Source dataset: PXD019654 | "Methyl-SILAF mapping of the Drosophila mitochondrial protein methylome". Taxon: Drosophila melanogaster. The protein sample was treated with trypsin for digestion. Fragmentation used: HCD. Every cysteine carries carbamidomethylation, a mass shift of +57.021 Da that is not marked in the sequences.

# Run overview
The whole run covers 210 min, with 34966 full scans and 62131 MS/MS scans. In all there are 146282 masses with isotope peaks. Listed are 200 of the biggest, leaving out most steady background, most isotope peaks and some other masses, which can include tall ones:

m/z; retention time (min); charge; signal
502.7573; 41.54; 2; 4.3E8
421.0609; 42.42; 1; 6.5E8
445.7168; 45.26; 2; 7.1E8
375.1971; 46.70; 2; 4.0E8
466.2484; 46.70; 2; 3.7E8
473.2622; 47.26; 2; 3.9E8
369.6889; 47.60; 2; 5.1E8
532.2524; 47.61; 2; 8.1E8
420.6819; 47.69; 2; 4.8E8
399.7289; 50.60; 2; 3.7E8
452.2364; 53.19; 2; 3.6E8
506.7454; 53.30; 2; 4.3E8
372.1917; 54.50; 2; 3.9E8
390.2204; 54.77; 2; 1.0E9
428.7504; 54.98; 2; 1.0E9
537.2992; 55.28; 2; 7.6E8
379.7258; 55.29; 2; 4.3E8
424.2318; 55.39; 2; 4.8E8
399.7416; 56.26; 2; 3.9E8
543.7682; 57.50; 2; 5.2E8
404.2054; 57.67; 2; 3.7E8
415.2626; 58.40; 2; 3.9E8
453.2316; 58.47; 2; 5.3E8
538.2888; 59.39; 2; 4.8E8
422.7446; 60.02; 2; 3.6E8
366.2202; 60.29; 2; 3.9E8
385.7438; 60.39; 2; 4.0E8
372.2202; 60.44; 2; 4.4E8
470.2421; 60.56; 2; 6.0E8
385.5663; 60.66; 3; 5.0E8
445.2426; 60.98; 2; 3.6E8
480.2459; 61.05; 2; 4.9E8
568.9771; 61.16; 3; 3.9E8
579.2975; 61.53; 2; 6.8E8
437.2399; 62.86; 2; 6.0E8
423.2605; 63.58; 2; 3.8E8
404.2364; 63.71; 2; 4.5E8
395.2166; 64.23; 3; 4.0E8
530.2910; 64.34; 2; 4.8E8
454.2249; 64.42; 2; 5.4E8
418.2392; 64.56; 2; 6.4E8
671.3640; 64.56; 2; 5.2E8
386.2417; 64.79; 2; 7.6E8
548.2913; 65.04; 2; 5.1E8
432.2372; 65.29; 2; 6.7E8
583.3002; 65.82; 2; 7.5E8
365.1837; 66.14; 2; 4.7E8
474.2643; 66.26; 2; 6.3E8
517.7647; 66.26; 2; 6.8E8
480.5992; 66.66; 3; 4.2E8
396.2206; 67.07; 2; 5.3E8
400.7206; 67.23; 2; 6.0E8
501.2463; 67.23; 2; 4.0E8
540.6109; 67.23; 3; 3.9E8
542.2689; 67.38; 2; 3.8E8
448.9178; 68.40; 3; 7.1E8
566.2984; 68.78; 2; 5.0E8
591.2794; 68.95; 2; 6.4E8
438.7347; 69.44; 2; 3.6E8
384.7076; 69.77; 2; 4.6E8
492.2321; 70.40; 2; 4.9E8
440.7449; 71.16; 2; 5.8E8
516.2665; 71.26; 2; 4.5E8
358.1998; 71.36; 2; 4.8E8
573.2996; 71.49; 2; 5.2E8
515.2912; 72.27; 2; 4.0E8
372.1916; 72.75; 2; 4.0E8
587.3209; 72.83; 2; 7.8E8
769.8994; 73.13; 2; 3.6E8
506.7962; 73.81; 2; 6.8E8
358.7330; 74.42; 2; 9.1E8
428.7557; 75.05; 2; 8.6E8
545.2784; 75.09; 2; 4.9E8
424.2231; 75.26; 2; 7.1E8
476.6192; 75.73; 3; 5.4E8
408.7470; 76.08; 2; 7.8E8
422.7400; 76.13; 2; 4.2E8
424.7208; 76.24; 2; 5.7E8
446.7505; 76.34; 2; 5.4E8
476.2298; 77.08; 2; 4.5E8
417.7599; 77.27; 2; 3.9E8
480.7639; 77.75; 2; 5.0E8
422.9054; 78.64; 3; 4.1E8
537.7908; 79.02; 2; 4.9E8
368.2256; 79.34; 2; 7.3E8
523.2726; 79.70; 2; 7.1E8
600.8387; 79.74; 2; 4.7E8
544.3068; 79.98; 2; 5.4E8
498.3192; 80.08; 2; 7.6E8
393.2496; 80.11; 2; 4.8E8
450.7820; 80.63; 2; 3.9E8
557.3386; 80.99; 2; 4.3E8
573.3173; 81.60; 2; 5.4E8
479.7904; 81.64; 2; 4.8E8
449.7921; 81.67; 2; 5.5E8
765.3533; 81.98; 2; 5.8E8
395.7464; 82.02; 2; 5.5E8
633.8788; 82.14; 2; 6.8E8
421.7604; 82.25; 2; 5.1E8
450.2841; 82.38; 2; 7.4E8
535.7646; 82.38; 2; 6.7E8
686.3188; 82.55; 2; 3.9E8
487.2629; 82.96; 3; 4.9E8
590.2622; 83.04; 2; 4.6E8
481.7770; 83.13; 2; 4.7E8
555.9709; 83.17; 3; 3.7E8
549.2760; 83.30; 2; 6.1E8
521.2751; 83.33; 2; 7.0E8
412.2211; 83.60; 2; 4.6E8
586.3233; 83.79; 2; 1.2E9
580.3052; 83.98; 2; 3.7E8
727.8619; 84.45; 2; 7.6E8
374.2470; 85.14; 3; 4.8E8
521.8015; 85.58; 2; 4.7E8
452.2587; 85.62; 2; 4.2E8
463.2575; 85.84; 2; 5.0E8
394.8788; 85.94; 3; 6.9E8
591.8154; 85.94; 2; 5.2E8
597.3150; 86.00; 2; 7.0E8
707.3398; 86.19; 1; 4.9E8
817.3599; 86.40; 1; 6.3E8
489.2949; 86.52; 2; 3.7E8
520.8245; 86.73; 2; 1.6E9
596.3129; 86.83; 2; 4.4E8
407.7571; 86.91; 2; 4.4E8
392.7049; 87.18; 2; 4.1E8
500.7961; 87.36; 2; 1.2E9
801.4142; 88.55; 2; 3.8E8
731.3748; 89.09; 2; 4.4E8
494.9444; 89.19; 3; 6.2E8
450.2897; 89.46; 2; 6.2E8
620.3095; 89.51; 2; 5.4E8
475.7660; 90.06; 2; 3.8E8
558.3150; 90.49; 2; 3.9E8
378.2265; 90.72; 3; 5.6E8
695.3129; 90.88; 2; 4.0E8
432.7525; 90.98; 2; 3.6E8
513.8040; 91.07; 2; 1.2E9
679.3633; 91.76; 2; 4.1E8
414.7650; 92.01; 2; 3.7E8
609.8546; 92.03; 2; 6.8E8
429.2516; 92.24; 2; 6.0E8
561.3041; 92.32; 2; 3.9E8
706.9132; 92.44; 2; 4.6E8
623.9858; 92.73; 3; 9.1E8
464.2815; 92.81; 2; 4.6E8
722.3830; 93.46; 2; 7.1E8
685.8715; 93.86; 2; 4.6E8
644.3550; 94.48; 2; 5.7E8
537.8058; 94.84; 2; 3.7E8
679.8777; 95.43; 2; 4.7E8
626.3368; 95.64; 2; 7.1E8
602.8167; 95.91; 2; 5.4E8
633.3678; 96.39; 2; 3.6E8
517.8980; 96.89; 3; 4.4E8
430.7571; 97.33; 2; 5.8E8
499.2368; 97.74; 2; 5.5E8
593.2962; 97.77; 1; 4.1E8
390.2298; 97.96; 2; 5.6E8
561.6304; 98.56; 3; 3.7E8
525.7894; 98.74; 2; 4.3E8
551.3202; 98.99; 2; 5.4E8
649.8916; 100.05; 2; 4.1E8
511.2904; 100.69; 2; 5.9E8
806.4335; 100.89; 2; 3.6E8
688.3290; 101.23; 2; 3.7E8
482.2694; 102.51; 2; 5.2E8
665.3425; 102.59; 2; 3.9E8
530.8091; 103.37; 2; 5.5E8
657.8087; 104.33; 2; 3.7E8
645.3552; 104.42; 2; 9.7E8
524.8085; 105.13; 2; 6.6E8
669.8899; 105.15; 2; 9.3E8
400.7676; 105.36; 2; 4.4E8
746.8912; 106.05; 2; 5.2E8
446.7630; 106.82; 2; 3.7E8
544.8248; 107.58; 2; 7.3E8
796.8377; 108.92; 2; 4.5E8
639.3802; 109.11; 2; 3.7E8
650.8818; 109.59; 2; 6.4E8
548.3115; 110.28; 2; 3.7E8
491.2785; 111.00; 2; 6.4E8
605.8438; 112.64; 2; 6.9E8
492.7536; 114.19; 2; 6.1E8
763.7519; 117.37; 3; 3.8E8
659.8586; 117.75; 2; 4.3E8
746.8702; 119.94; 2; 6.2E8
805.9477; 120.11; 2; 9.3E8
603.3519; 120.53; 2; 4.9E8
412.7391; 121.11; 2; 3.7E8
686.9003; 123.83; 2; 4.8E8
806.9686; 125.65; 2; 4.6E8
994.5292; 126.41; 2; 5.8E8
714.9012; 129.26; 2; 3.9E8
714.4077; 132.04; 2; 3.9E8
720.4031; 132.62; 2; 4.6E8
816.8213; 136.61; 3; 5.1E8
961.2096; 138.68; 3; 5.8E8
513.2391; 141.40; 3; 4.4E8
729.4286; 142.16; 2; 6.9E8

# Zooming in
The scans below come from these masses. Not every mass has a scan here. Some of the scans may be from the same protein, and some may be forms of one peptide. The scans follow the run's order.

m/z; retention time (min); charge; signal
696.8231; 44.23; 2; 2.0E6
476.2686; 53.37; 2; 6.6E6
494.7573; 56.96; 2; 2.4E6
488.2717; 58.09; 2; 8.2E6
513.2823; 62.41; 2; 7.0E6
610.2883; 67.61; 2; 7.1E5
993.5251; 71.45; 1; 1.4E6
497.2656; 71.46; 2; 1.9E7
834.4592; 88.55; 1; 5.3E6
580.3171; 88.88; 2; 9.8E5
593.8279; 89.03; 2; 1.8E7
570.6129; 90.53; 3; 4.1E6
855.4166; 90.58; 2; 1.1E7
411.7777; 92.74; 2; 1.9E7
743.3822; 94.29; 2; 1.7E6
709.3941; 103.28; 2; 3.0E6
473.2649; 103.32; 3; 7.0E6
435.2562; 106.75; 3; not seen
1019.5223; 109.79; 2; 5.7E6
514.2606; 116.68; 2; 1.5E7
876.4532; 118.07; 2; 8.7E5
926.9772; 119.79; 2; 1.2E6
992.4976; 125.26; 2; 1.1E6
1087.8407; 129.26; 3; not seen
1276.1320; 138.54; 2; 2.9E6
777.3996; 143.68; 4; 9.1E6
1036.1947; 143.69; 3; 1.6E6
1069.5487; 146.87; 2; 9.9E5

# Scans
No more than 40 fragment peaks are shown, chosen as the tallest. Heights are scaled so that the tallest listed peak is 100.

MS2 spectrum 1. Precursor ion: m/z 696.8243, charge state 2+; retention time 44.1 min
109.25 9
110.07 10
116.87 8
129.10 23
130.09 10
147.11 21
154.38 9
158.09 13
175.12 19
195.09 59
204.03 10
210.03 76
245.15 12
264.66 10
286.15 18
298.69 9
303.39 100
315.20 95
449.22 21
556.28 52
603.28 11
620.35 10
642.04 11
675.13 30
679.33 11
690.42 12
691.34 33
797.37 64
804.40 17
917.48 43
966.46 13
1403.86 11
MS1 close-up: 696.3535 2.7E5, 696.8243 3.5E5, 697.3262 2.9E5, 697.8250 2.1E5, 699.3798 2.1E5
Interpretation: no reliable match

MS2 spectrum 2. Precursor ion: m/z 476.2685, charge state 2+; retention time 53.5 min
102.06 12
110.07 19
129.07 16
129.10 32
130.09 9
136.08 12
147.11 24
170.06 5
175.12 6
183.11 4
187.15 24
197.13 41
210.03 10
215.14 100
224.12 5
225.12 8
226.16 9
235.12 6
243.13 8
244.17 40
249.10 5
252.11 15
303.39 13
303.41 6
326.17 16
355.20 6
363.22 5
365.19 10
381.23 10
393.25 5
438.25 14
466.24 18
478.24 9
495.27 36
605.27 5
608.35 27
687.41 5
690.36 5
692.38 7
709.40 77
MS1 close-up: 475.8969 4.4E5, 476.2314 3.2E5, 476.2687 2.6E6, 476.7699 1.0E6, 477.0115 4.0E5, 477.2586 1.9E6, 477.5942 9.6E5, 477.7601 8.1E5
Interpretation: EITLNHPK [0.99]
Protein: Enoyl-CoA hydratase domain-containing protein 3, mitochondrial (Dmel\CG6984, Q7K1C3)
Peaks accounted for: 215.14 is a2, 709.40 is y6, 244.17 is y2, 495.27 is y4, 129.10 is y1-H2O, 608.35 is y5, 147.11 is y1, 110.07 is immonium H, 466.24 is internal-TLNH, 326.17 is b3-H2O, 252.11 is internal-NH, 102.06 is a1, 381.23 is y3, 365.19 is internal-LNH, 226.16 is y2-H2O, 130.09 is y1-NH3, 478.24 is y4-NH3, 225.12 is b2-H2O, 243.13 is b2, 692.38 is y6-NH3, 355.20 is y6²⁺, 235.12 is internal-HP, 363.22 is y3-H2O, 224.12 is internal-NH-CO, 690.36 is b6-H2O

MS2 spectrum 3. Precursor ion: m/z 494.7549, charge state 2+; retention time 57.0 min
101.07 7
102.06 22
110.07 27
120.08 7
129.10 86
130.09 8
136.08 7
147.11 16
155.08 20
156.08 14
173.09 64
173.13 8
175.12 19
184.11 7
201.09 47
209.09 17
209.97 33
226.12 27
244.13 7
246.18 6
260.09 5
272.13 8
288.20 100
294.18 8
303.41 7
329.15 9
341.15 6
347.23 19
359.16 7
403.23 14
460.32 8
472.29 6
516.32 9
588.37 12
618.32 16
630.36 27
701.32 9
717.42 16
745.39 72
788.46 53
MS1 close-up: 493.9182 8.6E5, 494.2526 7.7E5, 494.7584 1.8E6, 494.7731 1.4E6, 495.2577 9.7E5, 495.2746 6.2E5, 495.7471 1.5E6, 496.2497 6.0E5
Interpretation: DKDNLDLR [0.90]
Protein: Enoyl-CoA hydratase domain-containing protein 3, mitochondrial (Dmel\CG6984, Q7K1C3)
Peaks accounted for: 288.20 is y2, 745.39 is y6, 630.36 is y5, 226.12 is b2-H2O, 175.12 is y1, 403.23 is y3, 701.32 is b6, 516.32 is y4, 359.16 is b3, 244.13 is b2, 341.15 is b3-H2O
Apparently also in the isolation window: AEAEQITVK, 2+, precursor 494.77. Ions: 147.11 is y1, 201.09 is b2, 246.18 is y2, 272.13 is b3, 347.23 is y3, 460.32 is y4, 588.37 is y5, 717.42 is y6, 788.46 is y7

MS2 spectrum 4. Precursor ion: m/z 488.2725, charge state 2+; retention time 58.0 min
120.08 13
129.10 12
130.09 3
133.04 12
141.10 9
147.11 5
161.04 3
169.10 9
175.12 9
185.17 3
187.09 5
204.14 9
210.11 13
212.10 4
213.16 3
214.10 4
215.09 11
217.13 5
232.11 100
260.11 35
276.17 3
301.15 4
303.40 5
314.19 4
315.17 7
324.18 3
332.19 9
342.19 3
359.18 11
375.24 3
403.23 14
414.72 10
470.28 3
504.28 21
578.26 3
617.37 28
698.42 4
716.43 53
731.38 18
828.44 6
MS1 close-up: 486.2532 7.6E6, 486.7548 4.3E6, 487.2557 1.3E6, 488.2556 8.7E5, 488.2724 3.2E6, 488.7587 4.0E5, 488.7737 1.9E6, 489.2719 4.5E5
Interpretation: CVVLTAQGK [0.99]
Protein: Enoyl-CoA hydratase domain-containing protein 3, mitochondrial (Dmel\CG6984, Q7K1C3)
Peaks accounted for: 232.11 is a2, 716.43 is y7, 260.11 is b2, 617.37 is y6, 504.28 is y5, 403.23 is y4, 133.04 is a1, 129.10 is y1-H2O, 359.18 is b3, 332.19 is y3, 204.14 is y2, 315.17 is y3-NH3, 147.11 is y1, 698.42 is y7-H2O, 301.15 is internal-TAQ, 314.19 is y3-H2O, 185.17 is internal-VL-CO, 130.09 is y1-NH3, 213.16 is internal-VL

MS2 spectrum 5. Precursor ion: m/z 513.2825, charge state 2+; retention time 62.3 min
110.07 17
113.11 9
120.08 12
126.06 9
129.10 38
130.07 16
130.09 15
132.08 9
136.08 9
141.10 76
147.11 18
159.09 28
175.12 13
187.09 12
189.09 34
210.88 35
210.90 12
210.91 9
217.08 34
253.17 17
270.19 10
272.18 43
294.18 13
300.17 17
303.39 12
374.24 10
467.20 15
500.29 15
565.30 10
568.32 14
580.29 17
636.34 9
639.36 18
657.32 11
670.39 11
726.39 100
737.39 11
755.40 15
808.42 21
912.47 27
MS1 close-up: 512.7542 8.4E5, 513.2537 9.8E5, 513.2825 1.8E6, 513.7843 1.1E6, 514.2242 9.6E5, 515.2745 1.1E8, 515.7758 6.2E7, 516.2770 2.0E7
Interpretation: IWSAGHNLK [0.99]
Protein: Enoyl-CoA hydratase domain-containing protein 3, mitochondrial (Dmel\CG6984, Q7K1C3)
Peaks accounted for: 726.39 is y7, 272.18 is a2, 129.10 is y1-H2O, 159.09 is immonium W, 912.47 is y8, 147.11 is y1, 639.36 is y6, 110.07 is immonium H, 300.17 is b2, 130.09 is y1-NH3, 568.32 is y5, 374.24 is y3

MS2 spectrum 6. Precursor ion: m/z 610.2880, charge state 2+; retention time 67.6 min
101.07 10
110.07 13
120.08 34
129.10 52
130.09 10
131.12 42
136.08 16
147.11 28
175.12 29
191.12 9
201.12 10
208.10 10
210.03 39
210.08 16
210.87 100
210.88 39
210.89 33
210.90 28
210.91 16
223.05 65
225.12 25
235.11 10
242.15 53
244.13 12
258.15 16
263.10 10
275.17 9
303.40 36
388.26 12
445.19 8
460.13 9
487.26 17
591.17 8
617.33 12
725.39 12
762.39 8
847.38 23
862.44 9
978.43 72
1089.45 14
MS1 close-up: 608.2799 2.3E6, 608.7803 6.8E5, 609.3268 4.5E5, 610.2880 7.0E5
Interpretation: LQMDDNDLQK [0.99]
Protein: Transcription termination factor 5, mitochondrial (mTerf5, Q9VEB4)
Peaks accounted for: 978.43 is y8, 242.15 is b2, 129.10 is y1-H2O, 147.11 is y1, 225.12 is b2-NH3, 847.38 is y7, 258.15 is y2-NH3, 1089.45 is y9-NH3, 388.26 is y3, 617.33 is y5, 130.09 is y1-NH3, 101.07 is immonium Q, 275.17 is y2, 460.13 is internal-DDND

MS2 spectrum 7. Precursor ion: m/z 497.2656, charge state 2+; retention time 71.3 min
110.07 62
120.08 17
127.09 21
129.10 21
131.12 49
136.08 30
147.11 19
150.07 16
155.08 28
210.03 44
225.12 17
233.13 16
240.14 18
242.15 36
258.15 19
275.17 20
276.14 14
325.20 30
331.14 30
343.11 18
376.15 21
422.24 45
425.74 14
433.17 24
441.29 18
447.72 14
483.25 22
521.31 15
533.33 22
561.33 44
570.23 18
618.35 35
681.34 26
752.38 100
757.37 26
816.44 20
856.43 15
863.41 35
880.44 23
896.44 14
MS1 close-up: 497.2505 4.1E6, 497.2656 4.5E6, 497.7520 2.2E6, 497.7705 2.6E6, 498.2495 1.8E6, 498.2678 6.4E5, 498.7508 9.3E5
Interpretation: IQACVFQK [0.99]
Protein: Enoyl-CoA hydratase domain-containing protein 3, mitochondrial (Dmel\CG6984, Q7K1C3)
Peaks accounted for: 752.38 is y6, 422.24 is y3, 242.15 is b2, 863.41 is y7-NH3, 331.14 is internal-ACV, 681.34 is y5, 880.44 is y7, 129.10 is y1-H2O, 275.17 is y2, 258.15 is y2-NH3, 147.11 is y1, 225.12 is b2-NH3, 120.08 is immonium F, 521.31 is y4

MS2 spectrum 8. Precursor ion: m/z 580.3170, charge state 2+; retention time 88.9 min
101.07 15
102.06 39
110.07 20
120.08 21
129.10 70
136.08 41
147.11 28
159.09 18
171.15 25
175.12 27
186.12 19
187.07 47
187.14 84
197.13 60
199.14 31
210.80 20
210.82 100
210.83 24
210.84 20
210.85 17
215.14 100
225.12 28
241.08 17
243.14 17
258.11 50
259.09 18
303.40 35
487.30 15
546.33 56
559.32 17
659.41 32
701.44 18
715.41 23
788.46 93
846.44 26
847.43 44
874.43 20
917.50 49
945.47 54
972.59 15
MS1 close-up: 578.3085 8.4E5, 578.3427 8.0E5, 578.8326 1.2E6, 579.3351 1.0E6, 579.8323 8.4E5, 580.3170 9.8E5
Interpretation: EIEEITNAIK [0.99]
Protein: Enoyl-CoA hydratase domain-containing protein 3, mitochondrial (Dmel\CG6984, Q7K1C3)
Peaks accounted for: 215.14 is a2, 788.46 is y7, 129.10 is y1-H2O, 546.33 is y5, 917.50 is y8, 102.06 is a1, 659.41 is y6, 225.12 is b2-H2O, 147.11 is y1, 243.14 is b2

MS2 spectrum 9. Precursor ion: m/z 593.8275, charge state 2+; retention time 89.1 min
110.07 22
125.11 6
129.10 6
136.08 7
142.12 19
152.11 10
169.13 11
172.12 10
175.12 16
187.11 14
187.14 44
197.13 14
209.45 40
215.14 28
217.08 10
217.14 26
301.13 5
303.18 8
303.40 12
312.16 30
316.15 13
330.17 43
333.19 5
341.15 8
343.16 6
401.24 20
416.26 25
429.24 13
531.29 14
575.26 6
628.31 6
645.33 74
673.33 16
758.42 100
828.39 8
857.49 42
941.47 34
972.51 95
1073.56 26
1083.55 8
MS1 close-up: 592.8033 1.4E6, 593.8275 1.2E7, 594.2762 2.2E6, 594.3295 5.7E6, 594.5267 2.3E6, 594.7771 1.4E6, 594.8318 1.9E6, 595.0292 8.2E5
Interpretation: LTDVINDIQR [0.99]
Protein: Enoyl-CoA hydratase domain-containing protein 3, mitochondrial (Dmel\CG6984, Q7K1C3)
Peaks accounted for: 758.42 is y6, 972.51 is y8, 645.33 is y5, 187.14 is a2, 330.17 is b3, 857.49 is y7, 312.16 is b3-H2O, 215.14 is b2, 1073.56 is y9, 416.26 is y3, 401.24 is a4, 175.12 is y1, 197.13 is b2-H2O, 531.29 is y4, 316.15 is internal-TDV, 429.24 is b4, 217.08 is internal-TD, 303.18 is y2, 343.16 is internal-IND, 628.31 is y5-NH3

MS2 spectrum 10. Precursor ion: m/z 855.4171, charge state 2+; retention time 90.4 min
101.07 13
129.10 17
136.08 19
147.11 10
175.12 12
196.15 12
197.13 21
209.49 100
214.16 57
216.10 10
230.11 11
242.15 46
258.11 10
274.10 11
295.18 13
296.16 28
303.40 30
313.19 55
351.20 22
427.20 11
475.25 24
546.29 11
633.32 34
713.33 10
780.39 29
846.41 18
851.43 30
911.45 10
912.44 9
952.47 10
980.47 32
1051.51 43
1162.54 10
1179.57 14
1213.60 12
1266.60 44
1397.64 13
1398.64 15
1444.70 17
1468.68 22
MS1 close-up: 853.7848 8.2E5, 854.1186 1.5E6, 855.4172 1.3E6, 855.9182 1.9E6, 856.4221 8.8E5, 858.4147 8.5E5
Interpretation: QLAMSQAEAFSAAQEK [0.99]
Protein: Enoyl-CoA hydratase domain-containing protein 3, mitochondrial (Dmel\CG6984, Q7K1C3)
Peaks accounted for: 214.16 is a2, 313.19 is b3, 242.15 is b2, 1266.60 is y12, 1051.51 is y10, 633.32 is y6, 980.47 is y9, 851.43 is y8, 780.39 is y7, 296.16 is b3-NH3, 475.25 is y4, 1468.68 is y14, 846.41 is precursor-H2O²⁺, 129.10 is y1-H2O, 1398.64 is y13 13C, 1179.57 is y11, 101.07 is a1, 1397.64 is y13, 295.18 is b3-H2O, 427.20 is b4-NH3, 230.11 is internal-SAA, 546.29 is y5, 147.11 is y1, 216.10 is internal-SQ, 713.33 is b7-NH3, 258.11 is internal-QE, 1162.54 is y11-NH3, 912.44 is b9-H2O

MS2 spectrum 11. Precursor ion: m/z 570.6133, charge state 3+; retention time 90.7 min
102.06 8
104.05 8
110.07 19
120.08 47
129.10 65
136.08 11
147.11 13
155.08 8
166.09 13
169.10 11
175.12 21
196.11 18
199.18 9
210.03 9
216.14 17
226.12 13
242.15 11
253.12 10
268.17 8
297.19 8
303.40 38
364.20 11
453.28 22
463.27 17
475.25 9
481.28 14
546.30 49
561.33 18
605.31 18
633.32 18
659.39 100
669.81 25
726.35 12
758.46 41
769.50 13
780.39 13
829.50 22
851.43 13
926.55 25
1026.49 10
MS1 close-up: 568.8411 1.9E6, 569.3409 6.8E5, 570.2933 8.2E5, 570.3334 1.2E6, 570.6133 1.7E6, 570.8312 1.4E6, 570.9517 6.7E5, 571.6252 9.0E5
The same neutral mass as scan 10, in a different charge state and at about the same time. Shared peaks include scan 10's b2, y1, y4, y6, y7 and y8.
Interpretation: QLAMSQAEAFSAAQEK [0.90]
Protein: Enoyl-CoA hydratase domain-containing protein 3, mitochondrial (Dmel\CG6984, Q7K1C3)
Peaks accounted for: 129.10 is y1-H2O, 120.08 is immonium F, 633.32 is y6, 780.39 is y7, 147.11 is y1, 851.43 is y8, 242.15 is b2, 475.25 is y4, 102.06 is immonium E, 104.05 is immonium M

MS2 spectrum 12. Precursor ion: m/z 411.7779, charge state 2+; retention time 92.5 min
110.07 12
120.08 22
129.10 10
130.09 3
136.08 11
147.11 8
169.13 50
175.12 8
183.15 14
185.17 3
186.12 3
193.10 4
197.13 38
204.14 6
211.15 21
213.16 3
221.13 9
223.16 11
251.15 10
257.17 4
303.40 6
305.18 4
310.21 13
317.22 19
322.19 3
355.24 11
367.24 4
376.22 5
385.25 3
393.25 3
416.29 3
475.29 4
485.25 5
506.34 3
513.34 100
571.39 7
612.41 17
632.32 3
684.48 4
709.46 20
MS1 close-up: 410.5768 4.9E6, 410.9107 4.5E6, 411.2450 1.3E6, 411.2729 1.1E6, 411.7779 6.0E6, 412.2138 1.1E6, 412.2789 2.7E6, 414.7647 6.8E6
Interpretation: LPVPVLGK [0.99]
Protein: Enoyl-CoA hydratase domain-containing protein 3, mitochondrial (Dmel\CG6984, Q7K1C3)
Peaks accounted for: 513.34 is y5, 169.13 is internal-PV-CO, 197.13 is internal-PV, 211.15 is b2, 709.46 is y7, 317.22 is y3, 612.41 is y6, 183.15 is a2, 310.21 is b3, 355.24 is y7²⁺, 129.10 is y1-H2O, 147.11 is y1, 204.14 is y2, 257.17 is y5²⁺, 367.24 is internal-PVLG, 185.17 is internal-VL-CO, 506.34 is b5, 213.16 is internal-VL, 130.09 is y1-NH3, 416.29 is y4, 393.25 is internal-PVPV, 186.12 is y2-H2O

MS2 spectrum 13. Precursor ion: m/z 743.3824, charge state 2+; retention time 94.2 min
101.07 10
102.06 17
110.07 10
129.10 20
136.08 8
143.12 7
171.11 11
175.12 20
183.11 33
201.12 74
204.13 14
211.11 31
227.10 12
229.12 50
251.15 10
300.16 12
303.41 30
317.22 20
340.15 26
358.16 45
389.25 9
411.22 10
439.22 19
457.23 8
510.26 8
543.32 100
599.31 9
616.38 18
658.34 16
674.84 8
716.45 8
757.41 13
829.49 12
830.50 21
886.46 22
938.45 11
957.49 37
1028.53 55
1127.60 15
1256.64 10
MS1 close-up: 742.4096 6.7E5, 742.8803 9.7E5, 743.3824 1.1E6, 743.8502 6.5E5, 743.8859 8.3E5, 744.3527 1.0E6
Interpretation: unknown

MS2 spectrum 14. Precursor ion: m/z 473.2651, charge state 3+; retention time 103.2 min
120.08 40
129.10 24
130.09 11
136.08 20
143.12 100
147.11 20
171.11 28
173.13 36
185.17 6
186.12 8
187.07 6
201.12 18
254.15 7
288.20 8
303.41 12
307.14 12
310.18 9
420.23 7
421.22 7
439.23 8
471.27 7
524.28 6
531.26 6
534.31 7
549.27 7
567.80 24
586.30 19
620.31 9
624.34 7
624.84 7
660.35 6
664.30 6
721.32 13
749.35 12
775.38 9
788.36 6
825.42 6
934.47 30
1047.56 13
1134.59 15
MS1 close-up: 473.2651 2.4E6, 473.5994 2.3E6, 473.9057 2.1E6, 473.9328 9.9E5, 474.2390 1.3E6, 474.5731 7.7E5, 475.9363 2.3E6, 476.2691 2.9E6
Interpretation: AVISLGKEFYYK [0.99]
Protein: Enoyl-CoA hydratase domain-containing protein 3, mitochondrial (Dmel\CG6984, Q7K1C3)
Peaks accounted for: 143.12 is a2, 120.08 is immonium F, 934.47 is y7, 171.11 is b2, 129.10 is y1-H2O, 567.80 is y9²⁺, 136.08 is immonium Y, 147.11 is y1, 1134.59 is y9, 1047.56 is y8, 749.35 is y5, 130.09 is y1-NH3, 310.18 is y2, 620.31 is y4, 439.23 is y6²⁺, 186.12 is internal-GK, 624.84 is y10²⁺ 13C, 624.34 is y10²⁺, 524.28 is y8²⁺
Apparently also in the isolation window: SLHTLFGDELCK, 3+, precursor 473.91. Ions: 201.12 is b2, 307.14 is y2, 420.23 is y3, 549.27 is y4, 664.30 is y5, 721.32 is y6

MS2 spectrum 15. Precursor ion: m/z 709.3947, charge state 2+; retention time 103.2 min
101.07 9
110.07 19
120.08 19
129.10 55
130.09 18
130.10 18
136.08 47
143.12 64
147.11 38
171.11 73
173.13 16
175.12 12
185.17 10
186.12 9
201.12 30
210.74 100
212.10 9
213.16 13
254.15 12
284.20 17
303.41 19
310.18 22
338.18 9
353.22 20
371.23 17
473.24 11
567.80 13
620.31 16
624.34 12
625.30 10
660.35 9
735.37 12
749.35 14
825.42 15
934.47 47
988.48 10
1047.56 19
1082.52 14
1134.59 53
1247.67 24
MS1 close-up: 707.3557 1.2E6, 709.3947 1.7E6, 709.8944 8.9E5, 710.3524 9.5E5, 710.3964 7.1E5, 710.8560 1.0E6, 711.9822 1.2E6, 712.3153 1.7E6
Same neutral mass as scan 14, in a different charge state and at about the same time. Shared peaks include scan 14's y2, y4, y5, y7, y8, y9, y9²⁺ and y10²⁺.
Interpretation: AVISLGKEFYYK [0.99]
Protein: Enoyl-CoA hydratase domain-containing protein 3, mitochondrial (Dmel\CG6984, Q7K1C3)
Peaks accounted for: 171.11 is b2, 143.12 is a2, 129.10 is y1-H2O, 1134.59 is y9, 136.08 is immonium Y, 934.47 is y7, 147.11 is y1, 201.12 is internal-IS, 1247.67 is y10, 310.18 is y2, 353.22 is b4-H2O, 1047.56 is y8, 120.08 is immonium F, 130.09 is y1-NH3, 371.23 is b4, 284.20 is b3, 173.13 is internal-IS-CO, 620.31 is y4, 749.35 is y5, 567.80 is y9²⁺, 213.16 is internal-VI, 624.34 is y10²⁺, 473.24 is y3, 185.17 is internal-VI-CO, 186.12 is internal-GK

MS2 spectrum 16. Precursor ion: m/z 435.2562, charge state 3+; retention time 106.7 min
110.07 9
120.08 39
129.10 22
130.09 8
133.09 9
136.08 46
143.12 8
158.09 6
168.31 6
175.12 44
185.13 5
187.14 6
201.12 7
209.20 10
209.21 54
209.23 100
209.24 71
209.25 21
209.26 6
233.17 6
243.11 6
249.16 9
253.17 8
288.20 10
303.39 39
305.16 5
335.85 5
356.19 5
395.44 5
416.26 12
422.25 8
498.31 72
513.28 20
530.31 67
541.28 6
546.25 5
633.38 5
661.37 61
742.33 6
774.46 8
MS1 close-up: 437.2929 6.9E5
Interpretation: LRLDYLNQLR [0.99]
Protein: Transcription termination factor 5, mitochondrial (mTerf5, Q9VEB4)
Peaks accounted for: 498.31 is b4, 530.31 is y4, 661.37 is b5, 136.08 is immonium Y, 175.12 is y1, 513.28 is y4-NH3, 416.26 is y3, 288.20 is y2, 253.17 is b2-NH3, 774.46 is b6, 158.09 is y1-NH3, 243.11 is internal-NQ, 633.38 is a5, 356.19 is internal-LNQ

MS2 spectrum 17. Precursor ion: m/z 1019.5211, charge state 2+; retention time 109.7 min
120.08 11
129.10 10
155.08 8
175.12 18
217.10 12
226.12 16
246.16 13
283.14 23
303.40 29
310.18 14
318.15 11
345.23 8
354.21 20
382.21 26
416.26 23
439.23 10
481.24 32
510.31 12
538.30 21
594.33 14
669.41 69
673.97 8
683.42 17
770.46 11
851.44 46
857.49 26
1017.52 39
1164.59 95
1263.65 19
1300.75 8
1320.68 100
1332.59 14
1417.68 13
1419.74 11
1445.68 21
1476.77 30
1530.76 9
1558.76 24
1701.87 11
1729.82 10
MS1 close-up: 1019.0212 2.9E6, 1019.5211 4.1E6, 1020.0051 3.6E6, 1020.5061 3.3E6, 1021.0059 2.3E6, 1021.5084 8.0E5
Interpretation: FSTPGAGVGVFCSTPGVAVAR as its M+1 isotope [0.99]
Protein: Enoyl-CoA hydratase domain-containing protein 3, mitochondrial (Dmel\CG6984, Q7K1C3)
Peaks accounted for: 1320.68 is y13, 1164.59 is y11, 669.41 is y7, 851.44 is y18²⁺, 1017.52 is y10, 1476.77 is y15, 857.49 is y9, 382.21 is internal-PGAGV, 416.26 is y4, 283.14 is internal-PGAG, 1263.65 is y12, 175.12 is y1, 226.12 is internal-PGA, 246.16 is y2, 217.10 is b2-H2O, 120.08 is immonium F, 1419.74 is y14, 318.15 is b3-H2O, 1701.87 is y18, 770.46 is y8, 439.23 is internal-PGAGVG, 155.08 is internal-PG, 345.23 is y3

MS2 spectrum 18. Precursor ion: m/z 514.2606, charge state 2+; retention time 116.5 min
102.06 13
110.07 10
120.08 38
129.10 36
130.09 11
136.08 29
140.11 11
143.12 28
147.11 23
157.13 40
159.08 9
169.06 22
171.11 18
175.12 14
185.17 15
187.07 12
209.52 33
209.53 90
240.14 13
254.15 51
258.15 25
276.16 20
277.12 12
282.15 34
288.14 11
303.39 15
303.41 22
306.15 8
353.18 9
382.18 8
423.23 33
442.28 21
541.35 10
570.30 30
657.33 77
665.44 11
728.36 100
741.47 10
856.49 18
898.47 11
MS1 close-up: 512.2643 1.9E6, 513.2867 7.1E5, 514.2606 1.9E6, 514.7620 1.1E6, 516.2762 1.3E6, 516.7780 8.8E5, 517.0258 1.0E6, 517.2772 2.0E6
Interpretation: EGIASFFEK [0.99]
Protein: Enoyl-CoA hydratase domain-containing protein 3, mitochondrial (Dmel\CG6984, Q7K1C3)
Peaks accounted for: 728.36 is y6, 657.33 is y5, 120.08 is immonium F, 129.10 is y1-H2O, 282.15 is b3-H2O, 423.23 is y3, 570.30 is y4, 143.12 is internal-GI-CO, 258.15 is y2-H2O, 147.11 is y1, 169.06 is b2-H2O, 276.16 is y2, 171.11 is internal-GI, 102.06 is a1, 187.07 is b2, 277.12 is internal-FE, 288.14 is internal-ASF-H2O, 898.47 is y8, 130.09 is y1-NH3, 353.18 is b4-H2O, 159.08 is a2, 306.15 is internal-ASF, 382.18 is internal-SFF

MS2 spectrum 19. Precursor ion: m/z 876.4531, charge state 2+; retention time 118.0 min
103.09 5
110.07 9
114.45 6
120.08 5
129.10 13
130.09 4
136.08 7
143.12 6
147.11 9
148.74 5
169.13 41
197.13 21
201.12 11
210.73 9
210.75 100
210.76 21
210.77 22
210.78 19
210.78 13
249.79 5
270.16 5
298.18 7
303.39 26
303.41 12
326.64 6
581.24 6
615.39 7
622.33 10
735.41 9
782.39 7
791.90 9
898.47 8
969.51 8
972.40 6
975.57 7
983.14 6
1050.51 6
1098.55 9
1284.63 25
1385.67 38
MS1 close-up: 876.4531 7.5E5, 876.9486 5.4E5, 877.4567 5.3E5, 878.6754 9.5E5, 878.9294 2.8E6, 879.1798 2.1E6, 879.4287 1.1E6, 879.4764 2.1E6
Interpretation: GLPVTGEEAYISGMVTK [0.99]
Protein: Enoyl-CoA hydratase domain-containing protein 3, mitochondrial (Dmel\CG6984, Q7K1C3)
Peaks accounted for: 1385.67 is y13, 1284.63 is y12, 129.10 is y1-H2O, 622.33 is y6, 1098.55 is y10, 147.11 is y1, 735.41 is y7, 898.47 is y8, 969.51 is y9, 298.18 is internal-PVT, 782.39 is y15-H2O²⁺, 136.08 is immonium Y, 143.12 is a2, 130.09 is y1-NH3

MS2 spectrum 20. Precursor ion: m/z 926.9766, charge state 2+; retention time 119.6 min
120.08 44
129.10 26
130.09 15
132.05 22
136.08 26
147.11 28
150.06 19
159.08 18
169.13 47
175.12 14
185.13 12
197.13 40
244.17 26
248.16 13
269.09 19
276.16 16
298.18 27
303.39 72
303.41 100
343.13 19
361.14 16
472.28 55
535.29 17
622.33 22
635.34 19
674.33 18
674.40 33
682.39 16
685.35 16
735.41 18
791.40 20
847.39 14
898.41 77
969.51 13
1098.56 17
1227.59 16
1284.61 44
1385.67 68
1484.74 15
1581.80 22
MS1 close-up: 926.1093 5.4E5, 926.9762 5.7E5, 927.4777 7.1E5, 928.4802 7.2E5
Against scan 19, this peptide measures about 101.05 Da heavier. Shared peaks include scan 19's y1, y6, y7, y9, y10, y12 and y13.
Interpretation: TGLPVTGEEAYISGMVTK [0.99]
Protein: Enoyl-CoA hydratase domain-containing protein 3, mitochondrial (Dmel\CG6984, Q7K1C3)
Peaks accounted for: 1385.67 is y13, 1284.61 is y12, 147.11 is y1, 298.18 is internal-PVT, 136.08 is immonium Y, 244.17 is a3, 129.10 is y1-H2O, 622.33 is y6, 1581.80 is y15, 791.40 is y15²⁺, 159.08 is b2, 735.41 is y7, 1098.56 is y10, 535.29 is y5, 1227.59 is y11, 1484.74 is y14, 130.09 is y1-NH3, 969.51 is y9, 248.16 is y2

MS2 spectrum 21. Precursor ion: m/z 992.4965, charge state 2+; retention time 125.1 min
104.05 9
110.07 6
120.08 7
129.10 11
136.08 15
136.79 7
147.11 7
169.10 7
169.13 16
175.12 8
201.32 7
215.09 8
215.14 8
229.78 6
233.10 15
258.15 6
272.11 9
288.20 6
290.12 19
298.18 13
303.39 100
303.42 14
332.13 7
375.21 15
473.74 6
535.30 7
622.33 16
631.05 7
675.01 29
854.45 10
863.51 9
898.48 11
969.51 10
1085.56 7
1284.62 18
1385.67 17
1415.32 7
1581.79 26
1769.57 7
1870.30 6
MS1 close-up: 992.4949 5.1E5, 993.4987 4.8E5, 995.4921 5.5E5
Compared with scan 20, this peptide measures about 131.04 Da heavier. The peaks in common include that scan's y1, y5, y6, y9, y12, y13 and y15. Shifted by that mass: scan 20's b2 to 290.12 (b3 here).
Interpretation: MTGLPVTGEEAYISGMVTK [0.99]
Protein: Enoyl-CoA hydratase domain-containing protein 3, mitochondrial (Dmel\CG6984, Q7K1C3)
Peaks accounted for: 1581.79 is y15, 290.12 is b3, 1284.62 is y12, 1385.67 is y13, 622.33 is y6, 233.10 is b2, 136.08 is immonium Y, 298.18 is internal-PVT, 129.10 is y1-H2O, 898.48 is y8, 969.51 is y9, 272.11 is b3-H2O, 104.05 is immonium M, 215.09 is b2-H2O, 147.11 is y1, 535.30 is y5, 258.15 is internal-VTG

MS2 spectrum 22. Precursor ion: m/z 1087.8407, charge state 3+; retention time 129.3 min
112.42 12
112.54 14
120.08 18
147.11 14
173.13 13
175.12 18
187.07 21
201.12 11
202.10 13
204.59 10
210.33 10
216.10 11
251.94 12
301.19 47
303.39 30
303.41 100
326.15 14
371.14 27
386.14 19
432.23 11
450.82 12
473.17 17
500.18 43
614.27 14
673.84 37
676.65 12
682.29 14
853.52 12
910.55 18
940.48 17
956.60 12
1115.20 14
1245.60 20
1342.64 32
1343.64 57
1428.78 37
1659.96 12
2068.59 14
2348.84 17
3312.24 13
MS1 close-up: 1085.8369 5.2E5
Interpretation: no reliable match

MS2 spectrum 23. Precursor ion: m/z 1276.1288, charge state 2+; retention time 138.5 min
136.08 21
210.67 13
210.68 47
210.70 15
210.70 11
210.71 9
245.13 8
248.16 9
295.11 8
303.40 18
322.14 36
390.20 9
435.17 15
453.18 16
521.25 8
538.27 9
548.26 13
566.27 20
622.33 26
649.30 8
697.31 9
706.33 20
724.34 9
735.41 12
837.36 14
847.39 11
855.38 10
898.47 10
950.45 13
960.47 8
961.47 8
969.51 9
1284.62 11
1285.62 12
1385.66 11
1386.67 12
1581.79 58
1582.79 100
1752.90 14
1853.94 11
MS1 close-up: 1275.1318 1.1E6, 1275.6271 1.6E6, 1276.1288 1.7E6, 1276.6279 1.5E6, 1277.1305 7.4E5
Interpretation: SAYMLMTGLPVTGEEAYISGMVTK as its M+2 isotope [0.99]
Protein: Enoyl-CoA hydratase domain-containing protein 3, mitochondrial (Dmel\CG6984, Q7K1C3)
Peaks accounted for: 1582.79 is y15 13C, 1581.79 is y15, 322.14 is b3, 622.33 is y6, 136.08 is immonium Y, 566.27 is b5, 453.18 is b4, 435.17 is b4-H2O, 837.36 is b8-H2O, 950.45 is b9-H2O, 548.26 is b5-H2O, 1386.67 is y13 13C, 735.41 is y7, 1285.62 is y12 13C, 1284.62 is y12, 1385.66 is y13, 898.47 is y8, 855.38 is b8, 697.31 is b6, 538.27 is a5, 248.16 is y2, 969.51 is y9, 245.13 is internal-ML, 295.11 is internal-YM

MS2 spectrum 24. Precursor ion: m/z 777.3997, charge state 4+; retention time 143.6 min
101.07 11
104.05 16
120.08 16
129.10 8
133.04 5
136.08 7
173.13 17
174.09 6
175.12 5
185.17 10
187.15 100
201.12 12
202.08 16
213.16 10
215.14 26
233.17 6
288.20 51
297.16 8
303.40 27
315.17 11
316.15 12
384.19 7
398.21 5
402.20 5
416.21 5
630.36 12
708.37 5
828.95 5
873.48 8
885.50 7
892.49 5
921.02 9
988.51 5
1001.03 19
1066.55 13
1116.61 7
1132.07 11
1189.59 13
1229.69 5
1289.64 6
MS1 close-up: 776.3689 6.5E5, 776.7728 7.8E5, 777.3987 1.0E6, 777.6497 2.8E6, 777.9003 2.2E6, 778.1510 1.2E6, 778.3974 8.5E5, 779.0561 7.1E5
Against scan 3, the neutral mass is about 2118.07 Da heavier. Recurring here: that scan's y1, y2 and y5.
Interpretation: TLNSLSLDMMCALQDALLKDKDNLDLR [0.99]
Protein: Enoyl-CoA hydratase domain-containing protein 3, mitochondrial (Dmel\CG6984, Q7K1C3)
Peaks accounted for: 187.15 is a2, 288.20 is y2, 215.14 is b2, 1001.03 is y17²⁺, 173.13 is internal-SL-CO, 104.05 is immonium M, 202.08 is internal-NS, 1066.55 is y18²⁺, 1189.59 is y20²⁺, 201.12 is internal-SL, 316.15 is internal-SLD, 630.36 is y5, 1132.07 is y19²⁺, 101.07 is immonium Q, 315.17 is internal-LNS, 921.02 is y16²⁺, 297.16 is internal-LNS-H2O, 873.48 is y7, 1116.61 is y9, 885.50 is y15²⁺, 1289.64 is y22²⁺, 174.09 is internal-NS-CO, 1229.69 is y10, 828.95 is y14²⁺, 988.51 is y8, 133.04 is immonium C(cam), 175.12 is y1, 416.21 is b4, 402.20 is internal-NSLS, 398.21 is b4-H2O

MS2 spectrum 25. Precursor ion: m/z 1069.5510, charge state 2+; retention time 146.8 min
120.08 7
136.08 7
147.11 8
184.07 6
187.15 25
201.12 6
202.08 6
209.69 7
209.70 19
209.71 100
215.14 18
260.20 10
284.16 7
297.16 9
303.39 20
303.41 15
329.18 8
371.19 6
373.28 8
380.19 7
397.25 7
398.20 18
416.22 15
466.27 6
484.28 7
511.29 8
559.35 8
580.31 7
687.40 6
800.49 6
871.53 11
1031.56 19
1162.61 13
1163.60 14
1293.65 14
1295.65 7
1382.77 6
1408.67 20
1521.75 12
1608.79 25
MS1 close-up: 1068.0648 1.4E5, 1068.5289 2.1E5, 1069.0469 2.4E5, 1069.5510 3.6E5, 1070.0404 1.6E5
Interpretation: TLNSLSLDMMCALQDALLK as its M+1 isotope [0.99]
Protein: Enoyl-CoA hydratase domain-containing protein 3, mitochondrial (Dmel\CG6984, Q7K1C3)
Peaks accounted for: 187.15 is a2, 1608.79 is y14, 1408.67 is y12, 1031.56 is y9, 398.20 is b4-H2O, 215.14 is b2, 416.22 is b4, 1163.60 is y10 13C, 1293.65 is y11, 1162.61 is y10, 1521.75 is y13, 871.53 is y8, 260.20 is y2, 511.29 is b5-H2O, 329.18 is b3, 147.11 is y1, 559.35 is y5, 373.28 is y3, 184.07 is internal-NS-H2O, 202.08 is internal-NS, 687.40 is y6, 800.49 is y7, 201.12 is internal-SL

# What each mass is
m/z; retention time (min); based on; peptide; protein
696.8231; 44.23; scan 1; unknown; -
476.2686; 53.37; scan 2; EITLNHPK; Enoyl-CoA hydratase domain-containing protein 3, mitochondrial (Q7K1C3)
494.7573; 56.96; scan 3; DKDNLDLR; Enoyl-CoA hydratase domain-containing protein 3, mitochondrial (Q7K1C3)
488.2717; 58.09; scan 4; CVVLTAQGK; Enoyl-CoA hydratase domain-containing protein 3, mitochondrial (Q7K1C3)
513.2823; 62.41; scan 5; IWSAGHNLK; Enoyl-CoA hydratase domain-containing protein 3, mitochondrial (Q7K1C3)
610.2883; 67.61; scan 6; LQMDDNDLQK; mTerf5
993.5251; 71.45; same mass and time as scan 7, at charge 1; IQACVFQK; Enoyl-CoA hydratase domain-containing protein 3, mitochondrial (Q7K1C3)
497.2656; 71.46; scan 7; IQACVFQK; Enoyl-CoA hydratase domain-containing protein 3, mitochondrial (Q7K1C3)
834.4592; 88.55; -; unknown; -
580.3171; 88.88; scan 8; EIEEITNAIK; Enoyl-CoA hydratase domain-containing protein 3, mitochondrial (Q7K1C3)
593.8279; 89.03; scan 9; LTDVINDIQR; Enoyl-CoA hydratase domain-containing protein 3, mitochondrial (Q7K1C3)
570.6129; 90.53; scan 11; QLAMSQAEAFSAAQEK; Enoyl-CoA hydratase domain-containing protein 3, mitochondrial (Q7K1C3)
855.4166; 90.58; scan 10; QLAMSQAEAFSAAQEK; Enoyl-CoA hydratase domain-containing protein 3, mitochondrial (Q7K1C3)
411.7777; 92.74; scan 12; LPVPVLGK; Enoyl-CoA hydratase domain-containing protein 3, mitochondrial (Q7K1C3)
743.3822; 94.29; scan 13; unknown; -
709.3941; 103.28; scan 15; AVISLGKEFYYK; Enoyl-CoA hydratase domain-containing protein 3, mitochondrial (Q7K1C3)
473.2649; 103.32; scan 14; AVISLGKEFYYK; Enoyl-CoA hydratase domain-containing protein 3, mitochondrial (Q7K1C3)
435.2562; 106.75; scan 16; LRLDYLNQLR; mTerf5
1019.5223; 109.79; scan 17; FSTPGAGVGVFCSTPGVAVAR as its M+1 isotope; Enoyl-CoA hydratase domain-containing protein 3, mitochondrial (Q7K1C3)
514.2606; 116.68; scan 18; EGIASFFEK; Enoyl-CoA hydratase domain-containing protein 3, mitochondrial (Q7K1C3)
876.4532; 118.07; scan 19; GLPVTGEEAYISGMVTK; Enoyl-CoA hydratase domain-containing protein 3, mitochondrial (Q7K1C3)
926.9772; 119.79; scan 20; TGLPVTGEEAYISGMVTK; Enoyl-CoA hydratase domain-containing protein 3, mitochondrial (Q7K1C3)
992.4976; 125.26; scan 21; MTGLPVTGEEAYISGMVTK; Enoyl-CoA hydratase domain-containing protein 3, mitochondrial (Q7K1C3)
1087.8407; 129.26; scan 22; unknown; -
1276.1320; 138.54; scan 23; SAYMLMTGLPVTGEEAYISGMVTK as its M+2 isotope; Enoyl-CoA hydratase domain-containing protein 3, mitochondrial (Q7K1C3)
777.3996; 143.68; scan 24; TLNSLSLDMMCALQDALLKDKDNLDLR; Enoyl-CoA hydratase domain-containing protein 3, mitochondrial (Q7K1C3)
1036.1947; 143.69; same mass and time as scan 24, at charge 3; TLNSLSLDMMCALQDALLKDKDNLDLR; Enoyl-CoA hydratase domain-containing protein 3, mitochondrial (Q7K1C3)
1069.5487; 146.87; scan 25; TLNSLSLDMMCALQDALLK as its M+1 isotope; Enoyl-CoA hydratase domain-containing protein 3, mitochondrial (Q7K1C3)

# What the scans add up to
- Scans 2, 3, 4, 5, 7, 8, 9, 10, 11, 12, 14, 15, 17, 18, 19, 20, 21, 23, 24 and 25: 18 peptides of Enoyl-CoA hydratase domain-containing protein 3, mitochondrial (Dmel\CG6984, Q7K1C3). These scans cover residues 44-96, 104-129, 156-176, 183-206, 216-225, 230-257 and 269-277 of its 285 residues.
- Scans 6 and 16: 2 peptides of Transcription termination factor 5, mitochondrial (mTerf5, Q9VEB4). These scans cover residues 208-217 and 363-372 of its 560 residues.